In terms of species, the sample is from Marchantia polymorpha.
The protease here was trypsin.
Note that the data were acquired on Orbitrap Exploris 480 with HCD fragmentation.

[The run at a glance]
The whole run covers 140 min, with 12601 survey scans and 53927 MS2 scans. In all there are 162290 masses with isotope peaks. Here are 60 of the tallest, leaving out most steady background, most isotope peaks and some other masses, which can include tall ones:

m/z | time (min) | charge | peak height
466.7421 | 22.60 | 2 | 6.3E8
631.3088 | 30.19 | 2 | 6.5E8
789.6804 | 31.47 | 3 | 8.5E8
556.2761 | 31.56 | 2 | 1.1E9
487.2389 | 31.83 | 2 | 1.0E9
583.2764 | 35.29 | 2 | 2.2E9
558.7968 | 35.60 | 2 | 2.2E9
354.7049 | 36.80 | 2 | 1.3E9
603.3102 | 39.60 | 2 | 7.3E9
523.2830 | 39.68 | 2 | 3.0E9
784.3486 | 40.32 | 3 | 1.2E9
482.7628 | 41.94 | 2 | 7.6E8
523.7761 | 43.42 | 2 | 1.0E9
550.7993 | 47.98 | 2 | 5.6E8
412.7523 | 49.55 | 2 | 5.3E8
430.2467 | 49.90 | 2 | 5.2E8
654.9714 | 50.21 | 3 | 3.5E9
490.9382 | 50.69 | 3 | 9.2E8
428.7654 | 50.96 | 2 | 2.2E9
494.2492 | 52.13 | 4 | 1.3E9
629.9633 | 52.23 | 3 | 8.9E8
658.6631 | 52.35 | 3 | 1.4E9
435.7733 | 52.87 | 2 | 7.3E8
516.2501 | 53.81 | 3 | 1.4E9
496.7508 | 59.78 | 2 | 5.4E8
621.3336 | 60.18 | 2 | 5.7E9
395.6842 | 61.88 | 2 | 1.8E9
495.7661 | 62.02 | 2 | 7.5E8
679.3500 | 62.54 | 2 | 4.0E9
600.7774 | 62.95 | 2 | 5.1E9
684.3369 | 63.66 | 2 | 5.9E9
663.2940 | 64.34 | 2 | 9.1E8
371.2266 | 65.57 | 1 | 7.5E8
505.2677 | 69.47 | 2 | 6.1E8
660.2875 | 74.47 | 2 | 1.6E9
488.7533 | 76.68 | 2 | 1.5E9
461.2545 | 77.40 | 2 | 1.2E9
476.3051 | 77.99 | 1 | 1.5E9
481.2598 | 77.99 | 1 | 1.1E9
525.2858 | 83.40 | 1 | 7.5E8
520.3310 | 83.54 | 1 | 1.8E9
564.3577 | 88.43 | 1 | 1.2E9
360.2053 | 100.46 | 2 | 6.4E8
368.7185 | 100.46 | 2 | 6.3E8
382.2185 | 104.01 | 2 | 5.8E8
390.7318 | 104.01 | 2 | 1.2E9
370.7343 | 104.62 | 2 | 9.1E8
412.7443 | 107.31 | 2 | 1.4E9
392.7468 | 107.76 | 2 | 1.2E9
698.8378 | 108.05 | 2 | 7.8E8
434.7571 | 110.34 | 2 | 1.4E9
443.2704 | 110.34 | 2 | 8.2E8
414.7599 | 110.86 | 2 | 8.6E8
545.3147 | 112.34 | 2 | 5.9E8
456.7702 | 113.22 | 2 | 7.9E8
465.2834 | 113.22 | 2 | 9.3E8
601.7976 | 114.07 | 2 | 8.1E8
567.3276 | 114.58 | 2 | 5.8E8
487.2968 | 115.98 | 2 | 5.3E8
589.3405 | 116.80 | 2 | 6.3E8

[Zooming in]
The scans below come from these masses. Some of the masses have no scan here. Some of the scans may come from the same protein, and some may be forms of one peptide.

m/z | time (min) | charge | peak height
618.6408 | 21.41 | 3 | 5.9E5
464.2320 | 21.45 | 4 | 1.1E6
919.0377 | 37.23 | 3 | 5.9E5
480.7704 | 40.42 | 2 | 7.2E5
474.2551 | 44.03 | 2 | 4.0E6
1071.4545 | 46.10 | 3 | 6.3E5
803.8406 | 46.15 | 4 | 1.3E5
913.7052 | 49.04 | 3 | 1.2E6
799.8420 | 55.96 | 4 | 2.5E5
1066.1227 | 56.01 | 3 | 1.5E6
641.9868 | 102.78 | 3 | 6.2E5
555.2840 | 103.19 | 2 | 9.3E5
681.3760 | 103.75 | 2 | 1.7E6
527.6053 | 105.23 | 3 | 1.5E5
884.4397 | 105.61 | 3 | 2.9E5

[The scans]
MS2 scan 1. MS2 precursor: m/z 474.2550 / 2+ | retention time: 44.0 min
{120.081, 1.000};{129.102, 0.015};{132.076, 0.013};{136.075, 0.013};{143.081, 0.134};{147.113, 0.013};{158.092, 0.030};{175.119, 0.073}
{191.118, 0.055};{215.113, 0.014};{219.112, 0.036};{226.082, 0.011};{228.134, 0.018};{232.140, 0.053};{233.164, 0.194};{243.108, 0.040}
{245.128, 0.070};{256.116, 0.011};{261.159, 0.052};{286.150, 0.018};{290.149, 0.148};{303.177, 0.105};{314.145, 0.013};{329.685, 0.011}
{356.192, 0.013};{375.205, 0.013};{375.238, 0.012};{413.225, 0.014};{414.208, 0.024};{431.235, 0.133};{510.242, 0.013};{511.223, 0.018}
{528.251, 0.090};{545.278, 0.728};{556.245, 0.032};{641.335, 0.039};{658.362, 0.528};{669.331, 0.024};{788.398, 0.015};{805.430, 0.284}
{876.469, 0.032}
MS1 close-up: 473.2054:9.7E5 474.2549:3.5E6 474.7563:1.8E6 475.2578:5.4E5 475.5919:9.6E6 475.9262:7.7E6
What each peak is: 175.119 = y1, 232.140 = y2, 303.177 = y3, 431.235 = y4, 545.278 = y5, 658.362 = y6, 329.685 = y6^2+, 805.430 = y7, 876.469 = y8, 143.081 = b2, 290.149 = b3, 158.092 = y1-NH3, 215.113 = y2-NH3, 286.150 = y3-NH3, 413.225 = y4-H2O, 414.208 = y4-NH3, 528.251 = y5-NH3, 641.335 = y6-NH3, 788.398 = y7-NH3, 191.118 = internal AF-CO, 219.112 = internal AF, 228.134 = internal LN, 233.164 = internal FL-CO, 243.108 = internal NQ, 261.159 = internal FL, 314.145 = internal NQA, 356.192 = internal LNQ, 375.205 = internal FLN, 120.081 = Imm-F
Candidate: AAFLNQAGR (99%)

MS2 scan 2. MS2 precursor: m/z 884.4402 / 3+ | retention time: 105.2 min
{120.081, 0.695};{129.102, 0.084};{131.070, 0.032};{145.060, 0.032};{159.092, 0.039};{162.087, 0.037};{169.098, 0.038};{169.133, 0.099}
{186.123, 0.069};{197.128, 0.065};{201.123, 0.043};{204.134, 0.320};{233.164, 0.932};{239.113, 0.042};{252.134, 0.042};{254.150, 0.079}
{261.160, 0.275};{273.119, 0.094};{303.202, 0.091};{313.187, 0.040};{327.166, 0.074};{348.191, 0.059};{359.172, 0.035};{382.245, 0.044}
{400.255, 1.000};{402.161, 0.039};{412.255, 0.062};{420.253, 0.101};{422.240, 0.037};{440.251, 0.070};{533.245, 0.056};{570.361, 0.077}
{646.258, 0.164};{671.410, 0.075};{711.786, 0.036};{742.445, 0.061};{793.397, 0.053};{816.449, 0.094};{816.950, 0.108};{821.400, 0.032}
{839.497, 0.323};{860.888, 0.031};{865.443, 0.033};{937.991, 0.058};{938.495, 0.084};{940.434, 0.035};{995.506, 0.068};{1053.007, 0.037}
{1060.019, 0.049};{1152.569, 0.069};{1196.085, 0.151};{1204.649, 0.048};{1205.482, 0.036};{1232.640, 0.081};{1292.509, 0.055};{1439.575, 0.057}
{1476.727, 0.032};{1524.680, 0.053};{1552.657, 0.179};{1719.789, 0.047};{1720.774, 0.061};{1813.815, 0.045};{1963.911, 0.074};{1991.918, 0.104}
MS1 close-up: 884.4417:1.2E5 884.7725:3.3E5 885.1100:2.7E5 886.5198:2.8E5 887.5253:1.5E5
What each peak is: 204.134 = y2, 303.202 = y3, 400.255 = y4, 570.361 = y6, 671.410 = y7, 742.445 = y8, 839.497 = y9, 420.253 = y9^2+, 816.449 = y15^2+, 937.991 = y18^2+, 995.506 = y19^2+, 1060.019 = y20^2+, 1152.569 = y22^2+, 1196.085 = y23^2+, 261.160 = b2, 348.191 = b3, 1552.657 = b14, 129.102 = y1-H2O, 186.123 = y2-H2O, 382.245 = y4-H2O, 865.443 = y16-NH3^2+, 233.164 = a2, 1524.680 = a14, 145.060 = internal SG, 169.098 = internal PA, 169.133 = internal PV-CO, 197.128 = internal PV, 201.123 = internal IS, 254.150 = internal PVG, 273.119 = internal SGQ, 327.166 = internal PATG, 402.161 = internal SGQE, 440.251 = internal PATGI, 533.245 = internal N[Deamidated]NRF, 120.081 = Imm-F, 816.950 = y15^2+ isotope, 938.495 = y18^2+ isotope
Candidate: FISGQEDAGN[Deamidated]NRFDFLPATGIPVGK (85%) or FISGQEDAGNN[Deamidated]RFDFLPATGIPVGK (10%)
The doubt is over which residue is modified.

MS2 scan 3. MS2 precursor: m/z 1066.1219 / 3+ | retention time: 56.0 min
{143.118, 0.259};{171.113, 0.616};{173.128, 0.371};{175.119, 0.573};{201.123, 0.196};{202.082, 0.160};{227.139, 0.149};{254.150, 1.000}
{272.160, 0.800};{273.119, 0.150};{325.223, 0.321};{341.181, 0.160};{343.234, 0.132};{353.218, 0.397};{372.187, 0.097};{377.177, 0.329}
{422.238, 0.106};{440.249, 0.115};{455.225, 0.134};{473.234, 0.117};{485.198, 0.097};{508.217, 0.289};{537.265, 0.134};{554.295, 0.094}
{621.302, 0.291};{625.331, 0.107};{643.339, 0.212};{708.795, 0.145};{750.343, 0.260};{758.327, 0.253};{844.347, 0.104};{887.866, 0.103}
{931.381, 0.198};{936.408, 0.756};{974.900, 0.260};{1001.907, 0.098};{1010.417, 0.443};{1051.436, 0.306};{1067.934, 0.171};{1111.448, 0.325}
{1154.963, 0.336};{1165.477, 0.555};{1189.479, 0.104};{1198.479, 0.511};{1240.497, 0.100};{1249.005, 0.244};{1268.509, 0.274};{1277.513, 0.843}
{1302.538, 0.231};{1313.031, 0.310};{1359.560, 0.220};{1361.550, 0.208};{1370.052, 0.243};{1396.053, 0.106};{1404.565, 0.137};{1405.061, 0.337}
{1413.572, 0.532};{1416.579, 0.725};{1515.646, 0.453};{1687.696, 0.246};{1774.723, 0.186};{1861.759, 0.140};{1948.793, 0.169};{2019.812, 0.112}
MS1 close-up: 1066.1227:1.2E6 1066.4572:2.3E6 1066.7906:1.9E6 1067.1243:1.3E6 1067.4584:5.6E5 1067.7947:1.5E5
What each peak is: 175.119 = y1, 377.177 = y3, 508.217 = y4, 621.302 = y5, 750.343 = y6, 936.408 = y8, 1051.436 = y9, 1165.477 = y10, 1302.538 = y11, 1359.560 = y12, 1416.579 = y13, 708.795 = y13^2+, 1515.646 = y14, 758.327 = y14^2+, 1687.696 = y16, 844.347 = y16^2+, 1774.723 = y17, 887.866 = y17^2+, 1861.759 = y18, 931.381 = y18^2+, 1948.793 = y19, 974.900 = y19^2+, 2019.812 = y20, 1010.417 = y20^2+, 1067.934 = y21^2+, 1111.448 = y22^2+, 1154.963 = y23^2+, 1198.479 = y24^2+, 1249.005 = y25^2+, 1277.513 = y26^2+, 1313.031 = y27^2+, 1370.052 = y28^2+, 1413.572 = y29^2+, 171.113 = b2, 272.160 = b3, 643.339 = b7, 273.119 = y2-NH3, 1001.907 = y20-NH3^2+, 1189.479 = y24-H2O^2+, 1240.497 = y25-NH3^2+, 1268.509 = y26-H2O^2+, 1361.550 = y28-NH3^2+, 1404.565 = y29-H2O^2+, 1405.061 = y29-NH3^2+, 254.150 = b3-H2O, 353.218 = b4-H2O, 440.249 = b5-H2O, 554.295 = b6-H2O, 625.331 = b7-H2O, 143.118 = a2, 173.128 = internal TV-CO, 201.123 = internal TV, 202.082 = internal SN, 372.187 = internal VSNA
Candidate: VATVSNAGTSSSDASSSGDVGGHNDGEELMSDR (99%)

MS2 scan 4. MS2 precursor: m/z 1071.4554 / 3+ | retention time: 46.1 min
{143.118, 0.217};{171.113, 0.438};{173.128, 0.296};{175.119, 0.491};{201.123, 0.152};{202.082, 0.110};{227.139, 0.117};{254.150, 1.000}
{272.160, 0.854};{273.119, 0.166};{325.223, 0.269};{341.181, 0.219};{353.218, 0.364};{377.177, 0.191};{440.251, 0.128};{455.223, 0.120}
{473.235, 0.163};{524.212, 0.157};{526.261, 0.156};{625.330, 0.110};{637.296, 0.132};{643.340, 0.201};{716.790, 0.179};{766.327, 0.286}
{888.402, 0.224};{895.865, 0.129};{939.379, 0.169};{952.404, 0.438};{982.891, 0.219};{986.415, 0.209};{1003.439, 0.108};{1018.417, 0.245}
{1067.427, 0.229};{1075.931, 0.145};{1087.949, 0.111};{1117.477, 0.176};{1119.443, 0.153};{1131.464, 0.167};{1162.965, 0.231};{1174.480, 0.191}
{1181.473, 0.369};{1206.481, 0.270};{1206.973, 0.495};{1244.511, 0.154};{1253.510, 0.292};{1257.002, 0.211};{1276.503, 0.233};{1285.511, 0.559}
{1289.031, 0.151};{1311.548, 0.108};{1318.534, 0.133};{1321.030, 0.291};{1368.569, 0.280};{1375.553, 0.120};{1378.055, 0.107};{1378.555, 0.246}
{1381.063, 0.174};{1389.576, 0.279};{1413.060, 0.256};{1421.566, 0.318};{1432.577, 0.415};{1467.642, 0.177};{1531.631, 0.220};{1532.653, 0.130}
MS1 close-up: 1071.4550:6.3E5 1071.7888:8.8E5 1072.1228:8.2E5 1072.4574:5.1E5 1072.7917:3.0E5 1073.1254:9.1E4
Relative to scan 3, this peptide measures about 16.00 Da heavier. The peaks in common include that scan's b2, b3, b7, y1 and y3. Shifted by that mass: that scan's y4 to 524.212, y5 to 637.296, y8 to 952.404, y9 to 1067.427, y10 to 1181.473.
What each peak is: 175.119 = y1, 377.177 = y3, 524.212 = y4, 637.296 = y5, 952.404 = y8, 1067.427 = y9, 1181.473 = y10, 1318.534 = y11, 1375.553 = y12, 1432.577 = y13, 716.790 = y13^2+, 1531.631 = y14, 895.865 = y17^2+, 939.379 = y18^2+, 982.891 = y19^2+, 1018.417 = y20^2+, 1075.931 = y21^2+, 1119.443 = y22^2+, 1162.965 = y23^2+, 1206.481 = y24^2+, 1257.002 = y25^2+, 1285.511 = y26^2+, 1321.030 = y27^2+, 1378.055 = y28^2+, 1421.566 = y29^2+, 171.113 = b2, 272.160 = b3, 643.340 = b7, 273.119 = y2-NH3, 888.402 = y8-CH4SO, 1117.477 = y10-CH4SO, 1311.548 = y12-CH4SO, 1368.569 = y13-CH4SO, 1467.642 = y14-CH4SO, 986.415 = y20-CH4SO^2+, 1174.480 = y24-CH4SO^2+, 1253.510 = y26-CH4SO^2+, 1276.503 = y26-H2O^2+, 1289.031 = y27-CH4SO^2+, 1389.576 = y29-CH4SO^2+, 1413.060 = y29-NH3^2+, 254.150 = b3-H2O, 353.218 = b4-H2O, 440.251 = b5-H2O, 625.330 = b7-H2O, 143.118 = a2, 173.128 = internal TV-CO, 201.123 = internal TV, 202.082 = internal SN, 1206.973 = y24^2+ isotope, 1378.555 = y28^2+ isotope
Candidate: VATVSNAGTSSSDASSSGDVGGHNDGEELM[Oxidation]SDR (99%)

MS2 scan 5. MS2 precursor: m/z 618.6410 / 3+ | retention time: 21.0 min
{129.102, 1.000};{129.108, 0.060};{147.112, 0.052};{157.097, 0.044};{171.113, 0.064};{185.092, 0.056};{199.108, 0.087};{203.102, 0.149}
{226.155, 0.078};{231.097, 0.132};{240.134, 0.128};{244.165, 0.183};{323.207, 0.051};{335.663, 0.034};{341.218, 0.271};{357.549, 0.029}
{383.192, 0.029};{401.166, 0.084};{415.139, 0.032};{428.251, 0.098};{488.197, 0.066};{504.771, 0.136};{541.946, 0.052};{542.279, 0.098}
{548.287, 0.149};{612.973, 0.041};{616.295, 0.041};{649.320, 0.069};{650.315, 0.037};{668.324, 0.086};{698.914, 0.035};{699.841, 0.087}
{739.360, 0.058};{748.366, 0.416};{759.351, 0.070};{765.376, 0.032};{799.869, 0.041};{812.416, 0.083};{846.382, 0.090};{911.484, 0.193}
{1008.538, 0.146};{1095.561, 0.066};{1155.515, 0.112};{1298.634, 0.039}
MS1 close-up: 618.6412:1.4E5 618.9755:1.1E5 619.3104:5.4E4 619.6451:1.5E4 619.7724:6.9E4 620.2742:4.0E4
What each peak is: 147.112 = y1, 244.165 = y2, 341.218 = y3, 171.113 = y3^2+, 428.251 = y4, 911.484 = y8, 1008.538 = y9, 504.771 = y9^2+, 1095.561 = y10, 548.287 = y10^2+, 699.841 = y13^2+, 748.366 = y14^2+, 812.416 = y15^2+, 541.946 = y15^3+, 231.097 = b2, 759.351 = b7, 846.382 = b8, 649.320 = b12^2+, 129.102 = y1-H2O, 226.155 = y2-H2O, 323.207 = y3-H2O, 668.324 = y6-H2O, 739.360 = y14-H2O^2+, 203.102 = a2, 612.973 = parent-NH3^3+, 157.097 = internal SP-CO, 185.092 = internal SP, 199.108 = internal PT, 401.166 = internal PTSD, 488.197 = internal PTSDS, 542.279 = y15^3+ isotope
Candidate: TEKPTSDSPPKEESPPK (99%)

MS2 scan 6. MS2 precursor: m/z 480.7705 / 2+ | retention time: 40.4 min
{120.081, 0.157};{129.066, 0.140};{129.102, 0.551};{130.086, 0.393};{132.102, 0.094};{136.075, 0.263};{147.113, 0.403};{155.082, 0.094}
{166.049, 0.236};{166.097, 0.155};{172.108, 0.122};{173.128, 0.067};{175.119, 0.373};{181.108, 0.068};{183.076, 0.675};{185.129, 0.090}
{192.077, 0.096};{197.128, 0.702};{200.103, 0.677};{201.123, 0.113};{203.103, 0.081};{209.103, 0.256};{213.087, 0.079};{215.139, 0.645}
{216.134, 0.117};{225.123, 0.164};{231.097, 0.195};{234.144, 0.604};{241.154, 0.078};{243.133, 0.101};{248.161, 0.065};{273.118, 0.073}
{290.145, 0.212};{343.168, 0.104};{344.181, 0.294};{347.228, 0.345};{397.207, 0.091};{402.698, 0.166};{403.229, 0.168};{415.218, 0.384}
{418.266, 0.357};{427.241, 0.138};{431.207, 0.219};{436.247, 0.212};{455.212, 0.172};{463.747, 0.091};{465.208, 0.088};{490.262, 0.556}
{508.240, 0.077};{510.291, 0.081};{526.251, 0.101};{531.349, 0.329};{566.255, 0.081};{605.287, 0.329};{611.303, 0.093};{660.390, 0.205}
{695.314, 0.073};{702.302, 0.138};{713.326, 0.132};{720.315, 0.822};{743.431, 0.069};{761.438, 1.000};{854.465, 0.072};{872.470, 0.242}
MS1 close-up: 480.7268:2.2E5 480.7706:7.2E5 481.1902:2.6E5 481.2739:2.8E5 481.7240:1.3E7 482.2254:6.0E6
What each peak is: 147.113 = y1, 234.144 = y2, 347.228 = y3, 418.266 = y4, 531.349 = y5, 660.390 = y6, 761.438 = y7, 200.103 = b2, 129.102 = y1-H2O, 130.086 = y1-NH3, 216.134 = y2-H2O, 201.123 = y4-NH3^2+, 743.431 = y7-H2O, 872.470 = y8-NH3, 436.247 = y8-H2O^2+, 183.076 = b2-NH3, 526.251 = b5-NH3, 172.108 = a2, 344.181 = internal TEL, 415.218 = internal TELA
Candidate: AQTELALSK (99%)

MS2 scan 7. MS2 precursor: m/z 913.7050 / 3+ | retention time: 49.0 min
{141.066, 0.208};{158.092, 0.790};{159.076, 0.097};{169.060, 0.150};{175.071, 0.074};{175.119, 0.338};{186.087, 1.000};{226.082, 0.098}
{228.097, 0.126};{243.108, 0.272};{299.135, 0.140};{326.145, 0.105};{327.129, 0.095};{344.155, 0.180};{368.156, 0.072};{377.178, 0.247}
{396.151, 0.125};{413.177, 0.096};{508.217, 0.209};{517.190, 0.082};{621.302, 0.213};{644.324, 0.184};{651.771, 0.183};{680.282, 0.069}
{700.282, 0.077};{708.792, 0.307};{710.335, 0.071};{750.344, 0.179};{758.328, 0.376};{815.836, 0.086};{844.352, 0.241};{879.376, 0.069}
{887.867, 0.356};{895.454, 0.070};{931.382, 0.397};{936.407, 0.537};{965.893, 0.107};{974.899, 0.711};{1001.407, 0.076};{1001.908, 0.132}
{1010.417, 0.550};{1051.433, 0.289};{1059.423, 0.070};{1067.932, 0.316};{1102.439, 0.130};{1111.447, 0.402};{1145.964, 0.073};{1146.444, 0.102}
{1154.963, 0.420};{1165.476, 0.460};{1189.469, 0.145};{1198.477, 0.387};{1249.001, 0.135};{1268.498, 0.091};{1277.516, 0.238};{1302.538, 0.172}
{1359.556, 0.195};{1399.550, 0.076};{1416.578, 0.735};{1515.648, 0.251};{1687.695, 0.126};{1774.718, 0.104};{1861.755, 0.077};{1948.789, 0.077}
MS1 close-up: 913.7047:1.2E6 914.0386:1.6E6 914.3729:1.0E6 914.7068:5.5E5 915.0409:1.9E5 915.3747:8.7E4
Compared with scan 3, this peptide measures about 457.25 Da lighter. Shared peaks include that scan's y19^2+, y20^2+, y21^2+, y22^2+, y23^2+, y24^2+, y25^2+ and y26^2+. Moved by the same mass: that scan's b7 to 186.087 (b2 here).
What each peak is: 175.119 = y1, 377.178 = y3, 508.217 = y4, 621.302 = y5, 750.344 = y6, 936.407 = y8, 1051.433 = y9, 1165.476 = y10, 1302.538 = y11, 651.771 = y11^2+, 1359.556 = y12, 680.282 = y12^2+, 1416.578 = y13, 708.792 = y13^2+, 1515.648 = y14, 758.328 = y14^2+, 815.836 = y15^2+, 1687.695 = y16, 844.352 = y16^2+, 1774.718 = y17, 887.867 = y17^2+, 1861.755 = y18, 931.382 = y18^2+, 1948.789 = y19, 974.899 = y19^2+, 1010.417 = y20^2+, 1067.932 = y21^2+, 1111.447 = y22^2+, 1154.963 = y23^2+, 1198.477 = y24^2+, 1249.001 = y25^2+, 1277.516 = y26^2+, 186.087 = b2, 243.108 = b3, 344.155 = b4, 1399.550 = y13-NH3, 700.282 = y13-NH3^2+, 965.893 = y19-H2O^2+, 1001.407 = y20-H2O^2+, 1001.908 = y20-NH3^2+, 1059.423 = y21-NH3^2+, 1102.439 = y22-H2O^2+, 1145.964 = y23-H2O^2+, 1146.444 = y23-NH3^2+, 1189.469 = y24-H2O^2+, 1268.498 = y26-H2O^2+, 169.060 = b2-NH3, 226.082 = b3-NH3, 326.145 = b4-H2O, 327.129 = b4-NH3, 413.177 = b5-H2O, 158.092 = a2, 141.066 = internal GT-H2O, 159.076 = internal GT, 175.071 = internal SS
Candidate: NAGTSSSDASSSGDVGGHNDGEELMSDR (99%)

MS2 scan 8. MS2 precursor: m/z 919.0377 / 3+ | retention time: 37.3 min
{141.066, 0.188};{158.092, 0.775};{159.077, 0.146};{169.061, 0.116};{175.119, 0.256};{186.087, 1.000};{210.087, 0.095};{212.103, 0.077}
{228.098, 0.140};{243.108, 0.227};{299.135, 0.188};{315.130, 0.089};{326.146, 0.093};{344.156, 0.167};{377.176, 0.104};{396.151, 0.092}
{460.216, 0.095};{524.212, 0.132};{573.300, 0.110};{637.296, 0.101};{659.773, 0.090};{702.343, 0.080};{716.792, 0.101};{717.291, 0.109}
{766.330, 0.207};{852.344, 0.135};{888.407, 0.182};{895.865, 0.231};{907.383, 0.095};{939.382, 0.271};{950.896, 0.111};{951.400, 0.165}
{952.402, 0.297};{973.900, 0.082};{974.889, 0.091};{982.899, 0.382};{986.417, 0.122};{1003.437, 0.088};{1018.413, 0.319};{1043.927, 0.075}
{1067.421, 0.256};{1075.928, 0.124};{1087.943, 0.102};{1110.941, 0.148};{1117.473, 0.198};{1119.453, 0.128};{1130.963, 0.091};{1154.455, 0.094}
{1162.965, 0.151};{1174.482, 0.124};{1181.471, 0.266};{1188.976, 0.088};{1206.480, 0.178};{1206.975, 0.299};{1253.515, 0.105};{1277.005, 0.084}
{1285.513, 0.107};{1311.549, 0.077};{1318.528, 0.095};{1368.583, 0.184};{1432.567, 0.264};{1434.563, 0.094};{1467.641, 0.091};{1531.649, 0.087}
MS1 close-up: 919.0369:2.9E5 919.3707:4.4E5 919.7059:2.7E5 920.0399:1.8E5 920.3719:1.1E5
Compared with scan 7, the neutral mass is about 16.00 Da heavier. The peaks in common include that scan's b2, b3, b4, y1 and y3. Shifted by that mass: that scan's y4 to 524.212, y5 to 637.296, y6 to 766.330, y8 to 952.402, y9 to 1067.421.
What each peak is: 175.119 = y1, 377.176 = y3, 524.212 = y4, 637.296 = y5, 766.330 = y6, 952.402 = y8, 1067.421 = y9, 1181.471 = y10, 1318.528 = y11, 659.773 = y11^2+, 1432.567 = y13, 716.792 = y13^2+, 1531.649 = y14, 852.344 = y16^2+, 895.865 = y17^2+, 939.382 = y18^2+, 982.899 = y19^2+, 1018.413 = y20^2+, 1075.928 = y21^2+, 1119.453 = y22^2+, 1162.965 = y23^2+, 1206.480 = y24^2+, 1285.513 = y26^2+, 186.087 = b2, 243.108 = b3, 344.156 = b4, 460.216 = y4-CH4SO, 573.300 = y5-CH4SO, 702.343 = y6-CH4SO, 888.407 = y8-CH4SO, 1003.437 = y9-CH4SO, 1117.473 = y10-CH4SO, 1311.549 = y12-CH4SO, 1368.583 = y13-CH4SO, 1467.641 = y14-CH4SO, 907.383 = y18-CH4SO^2+, 950.896 = y19-CH4SO^2+, 973.900 = y19-H2O^2+, 986.417 = y20-CH4SO^2+, 1043.927 = y21-CH4SO^2+, 1110.941 = y22-NH3^2+, 1130.963 = y23-CH4SO^2+, 1154.455 = y23-NH3^2+, 1174.482 = y24-CH4SO^2+, 1253.515 = y26-CH4SO^2+, 1277.005 = y26-NH3^2+, 169.061 = b2-NH3, 326.146 = b4-H2O, 158.092 = a2, 141.066 = internal GT-H2O, 159.077 = internal GT, 717.291 = y13^2+ isotope, 951.400 = y19-CH4SO^2+ isotope, 1206.975 = y24^2+ isotope
Candidate: NAGTSSSDASSSGDVGGHNDGEELM[Oxidation]SDR (99%)

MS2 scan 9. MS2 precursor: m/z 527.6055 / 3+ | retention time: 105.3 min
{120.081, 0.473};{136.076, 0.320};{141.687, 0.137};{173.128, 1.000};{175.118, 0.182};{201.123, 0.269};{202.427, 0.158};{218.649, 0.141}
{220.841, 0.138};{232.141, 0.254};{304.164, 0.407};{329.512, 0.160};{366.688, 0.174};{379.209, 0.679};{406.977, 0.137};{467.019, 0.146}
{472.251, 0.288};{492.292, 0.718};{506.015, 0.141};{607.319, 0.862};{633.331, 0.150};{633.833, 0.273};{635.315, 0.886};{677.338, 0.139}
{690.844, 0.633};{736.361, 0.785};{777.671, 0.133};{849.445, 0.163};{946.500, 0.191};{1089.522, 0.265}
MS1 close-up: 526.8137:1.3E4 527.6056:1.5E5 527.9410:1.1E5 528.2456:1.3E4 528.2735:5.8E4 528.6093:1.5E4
What each peak is: 175.118 = y1, 232.141 = y2, 379.209 = y3, 492.292 = y4, 607.319 = y5, 304.164 = y5^2+, 736.361 = y6, 849.445 = y7, 946.500 = y8, 633.331 = y10^2+, 690.844 = y11^2+, 201.123 = b2, 472.251 = b4, 635.315 = b5, 366.688 = b6^2+, 1089.522 = b9, 173.128 = a2, 120.081 = Imm-F, 136.076 = Imm-Y
Candidate: SLDRYPLEDLFGR (99%)

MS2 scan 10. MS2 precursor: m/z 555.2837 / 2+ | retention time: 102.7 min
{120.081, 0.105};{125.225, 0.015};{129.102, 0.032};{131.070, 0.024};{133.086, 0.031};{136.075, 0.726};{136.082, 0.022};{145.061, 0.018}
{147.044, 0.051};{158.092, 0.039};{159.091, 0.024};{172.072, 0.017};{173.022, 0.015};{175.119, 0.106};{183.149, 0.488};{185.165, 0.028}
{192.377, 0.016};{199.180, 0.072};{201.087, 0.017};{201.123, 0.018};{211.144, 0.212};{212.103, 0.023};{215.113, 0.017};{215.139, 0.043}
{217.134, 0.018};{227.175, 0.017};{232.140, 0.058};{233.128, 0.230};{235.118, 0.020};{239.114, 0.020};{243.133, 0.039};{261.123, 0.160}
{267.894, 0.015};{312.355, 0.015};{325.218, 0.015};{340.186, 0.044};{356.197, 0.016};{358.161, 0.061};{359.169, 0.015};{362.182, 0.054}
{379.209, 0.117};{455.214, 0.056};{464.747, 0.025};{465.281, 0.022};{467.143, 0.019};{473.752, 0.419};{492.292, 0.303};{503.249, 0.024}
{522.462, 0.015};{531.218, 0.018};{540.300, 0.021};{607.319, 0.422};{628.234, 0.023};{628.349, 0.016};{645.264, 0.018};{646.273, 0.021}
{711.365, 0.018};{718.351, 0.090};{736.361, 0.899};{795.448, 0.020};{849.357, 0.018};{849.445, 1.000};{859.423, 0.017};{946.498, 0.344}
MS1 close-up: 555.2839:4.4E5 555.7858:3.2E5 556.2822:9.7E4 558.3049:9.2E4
Relative to scan 9, the neutral mass is about 471.24 Da lighter. Shared peaks include that scan's y1, y2, y3, y4, y5, y6, y7 and y8.
What each peak is: 175.119 = y1, 232.140 = y2, 379.209 = y3, 492.292 = y4, 607.319 = y5, 736.361 = y6, 849.445 = y7, 946.498 = y8, 473.752 = y8^2+, 261.123 = b2, 503.249 = b4, 158.092 = y1-NH3, 215.113 = y2-NH3, 362.182 = y3-NH3, 718.351 = y6-H2O, 464.747 = y8-H2O^2+, 356.197 = b3-H2O, 233.128 = a2, 183.149 = internal PL-CO, 211.144 = internal PL, 215.139 = internal LE-CO, 243.133 = internal LE, 340.186 = internal PLE, 358.161 = internal LED, 455.214 = internal PLED, 120.081 = Imm-F, 136.075 = Imm-Y
Candidate: YPLEDLFGR (99%)

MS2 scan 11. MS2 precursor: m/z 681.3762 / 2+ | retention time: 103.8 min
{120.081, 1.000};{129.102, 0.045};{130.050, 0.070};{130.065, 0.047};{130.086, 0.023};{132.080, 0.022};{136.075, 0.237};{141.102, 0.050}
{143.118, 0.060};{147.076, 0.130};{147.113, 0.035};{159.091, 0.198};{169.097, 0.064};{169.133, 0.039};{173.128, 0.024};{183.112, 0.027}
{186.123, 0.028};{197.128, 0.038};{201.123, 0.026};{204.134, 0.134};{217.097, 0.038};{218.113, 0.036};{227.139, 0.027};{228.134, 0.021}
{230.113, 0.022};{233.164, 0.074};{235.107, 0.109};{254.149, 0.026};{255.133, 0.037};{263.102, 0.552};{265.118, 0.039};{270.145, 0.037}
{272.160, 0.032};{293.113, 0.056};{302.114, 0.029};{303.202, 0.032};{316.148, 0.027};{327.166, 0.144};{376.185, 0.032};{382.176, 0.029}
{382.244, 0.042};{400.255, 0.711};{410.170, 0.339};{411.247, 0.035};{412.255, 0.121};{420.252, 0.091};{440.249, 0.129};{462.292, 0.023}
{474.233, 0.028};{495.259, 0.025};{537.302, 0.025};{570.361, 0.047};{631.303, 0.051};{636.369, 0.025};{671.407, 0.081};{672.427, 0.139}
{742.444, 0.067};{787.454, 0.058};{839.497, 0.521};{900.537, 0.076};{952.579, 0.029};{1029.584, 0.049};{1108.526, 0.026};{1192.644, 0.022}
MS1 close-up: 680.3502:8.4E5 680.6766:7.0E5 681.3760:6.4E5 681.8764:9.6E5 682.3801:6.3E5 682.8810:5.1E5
Compared with scan 2, this peptide measures about 1289.56 Da lighter. Recurring here: that scan's y2, y3, y4, y6, y7, y8, y9 and y9^2+. Moved by the same mass: scan 2's b14 to 263.102 (b2 here).
What each peak is: 147.113 = y1, 204.134 = y2, 303.202 = y3, 400.255 = y4, 570.361 = y6, 671.407 = y7, 742.444 = y8, 839.497 = y9, 420.252 = y9^2+, 952.579 = y10, 263.102 = b2, 410.170 = b3, 129.102 = y1-H2O, 130.086 = y1-NH3, 186.123 = y2-H2O, 382.244 = y4-H2O, 411.247 = y9-H2O^2+, 235.107 = a2, 382.176 = a3, 141.102 = internal PA-CO, 169.097 = internal PA, 169.133 = internal PV-CO, 197.128 = internal PV, 230.113 = internal ATG, 254.149 = internal PVG, 270.145 = internal PAT, 272.160 = internal TGI, 327.166 = internal PATG, 376.185 = internal DFL, 440.249 = internal PATGI, 537.302 = internal PATGIP, 120.081 = Imm-F
Candidate: FDFLPATGIPVGK (99%)

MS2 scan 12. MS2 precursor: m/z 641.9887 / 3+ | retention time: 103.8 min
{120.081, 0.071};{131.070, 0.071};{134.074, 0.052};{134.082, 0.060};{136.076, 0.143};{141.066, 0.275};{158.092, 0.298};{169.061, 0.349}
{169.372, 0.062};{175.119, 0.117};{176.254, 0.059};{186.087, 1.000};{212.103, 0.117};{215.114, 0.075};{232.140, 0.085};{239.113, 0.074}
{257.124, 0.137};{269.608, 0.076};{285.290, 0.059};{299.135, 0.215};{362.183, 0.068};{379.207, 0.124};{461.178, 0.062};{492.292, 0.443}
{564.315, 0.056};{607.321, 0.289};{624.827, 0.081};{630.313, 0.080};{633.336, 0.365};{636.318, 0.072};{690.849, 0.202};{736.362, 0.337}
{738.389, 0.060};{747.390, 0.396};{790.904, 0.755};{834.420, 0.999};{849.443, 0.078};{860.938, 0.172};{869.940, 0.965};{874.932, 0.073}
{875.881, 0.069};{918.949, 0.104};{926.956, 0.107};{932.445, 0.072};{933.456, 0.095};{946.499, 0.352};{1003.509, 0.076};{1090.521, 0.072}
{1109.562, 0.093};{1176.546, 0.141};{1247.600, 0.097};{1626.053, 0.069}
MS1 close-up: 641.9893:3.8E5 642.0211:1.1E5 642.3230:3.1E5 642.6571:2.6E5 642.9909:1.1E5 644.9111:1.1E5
Compared with scan 9, this peptide measures about 343.15 Da heavier. Recurring here: scan 9's y3, y4, y5, y6, y7, y8, y10^2+ and y11^2+.
What each peak is: 175.119 = y1, 232.140 = y2, 379.207 = y3, 492.292 = y4, 607.321 = y5, 736.362 = y6, 849.443 = y7, 946.499 = y8, 1109.562 = y9, 633.336 = y10^2+, 690.849 = y11^2+, 747.390 = y12^2+, 790.904 = y13^2+, 834.420 = y14^2+, 869.940 = y15^2+, 926.956 = y16^2+, 186.087 = b2, 257.124 = b3, 215.114 = y2-NH3, 362.183 = y3-NH3, 624.827 = y10-NH3^2+, 738.389 = y12-H2O^2+, 860.938 = y15-H2O^2+, 169.061 = b2-NH3, 239.113 = b3-H2O, 158.092 = a2, 636.318 = parent-NH3^3+, 120.081 = Imm-F, 136.076 = Imm-Y
Candidate: ANASSLDRYPLEDLFGR (99%)

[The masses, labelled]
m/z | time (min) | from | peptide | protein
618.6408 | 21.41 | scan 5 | TEKPTSDSPPKEESPPK | Remorin C-terminal domain-containing protein (A0A2R6WCS5)
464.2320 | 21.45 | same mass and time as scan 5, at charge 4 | TEKPTSDSPPKEESPPK | Remorin C-terminal domain-containing protein (A0A2R6WCS5)
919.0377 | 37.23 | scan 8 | NAGTSSSDASSSGDVGGHNDGEELM[Oxidation]SDR | Remorin C-terminal domain-containing protein (A0A2R6WCS5)
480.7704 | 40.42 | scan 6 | AQTELALSK | Remorin C-terminal domain-containing protein (A0A2R6WCS5)
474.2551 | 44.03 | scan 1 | AAFLNQAGR | Remorin C-terminal domain-containing protein (A0A2R6WCS5)
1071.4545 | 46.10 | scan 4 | VATVSNAGTSSSDASSSGDVGGHNDGEELM[Oxidation]SDR | Remorin C-terminal domain-containing protein (A0A2R6WCS5)
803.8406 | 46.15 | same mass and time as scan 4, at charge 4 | VATVSNAGTSSSDASSSGDVGGHNDGEELM[Oxidation]SDR | Remorin C-terminal domain-containing protein (A0A2R6WCS5)
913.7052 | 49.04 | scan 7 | NAGTSSSDASSSGDVGGHNDGEELMSDR | Remorin C-terminal domain-containing protein (A0A2R6WCS5)
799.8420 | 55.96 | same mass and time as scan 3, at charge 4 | VATVSNAGTSSSDASSSGDVGGHNDGEELMSDR | Remorin C-terminal domain-containing protein (A0A2R6WCS5)
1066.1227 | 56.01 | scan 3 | VATVSNAGTSSSDASSSGDVGGHNDGEELMSDR | Remorin C-terminal domain-containing protein (A0A2R6WCS5)
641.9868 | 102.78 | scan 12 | ANASSLDRYPLEDLFGR | Remorin C-terminal domain-containing protein (A0A2R6WCS5)
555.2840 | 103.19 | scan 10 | YPLEDLFGR | Remorin C-terminal domain-containing protein (A0A2R6WCS5)
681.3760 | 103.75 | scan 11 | FDFLPATGIPVGK | Remorin C-terminal domain-containing protein (A0A2R6WCS5)
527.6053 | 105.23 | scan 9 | SLDRYPLEDLFGR | Remorin C-terminal domain-containing protein (A0A2R6WCS5)
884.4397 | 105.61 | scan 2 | FISGQEDAGN[Deamidated]NRFDFLPATGIPVGK (site uncertain) | Remorin C-terminal domain-containing protein (A0A2R6WCS5)

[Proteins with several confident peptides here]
- Scans 1, 2, 3, 4, 5, 6, 7, 8, 9, 10, 11 and 12: 10 peptides of Remorin C-terminal domain-containing protein (MARPO_0109s0057, A0A2R6WCS5). These scans cover residues 461-469, 471-479, 490-522, 536-560, 563-579 and 604-620 of its 873 residues.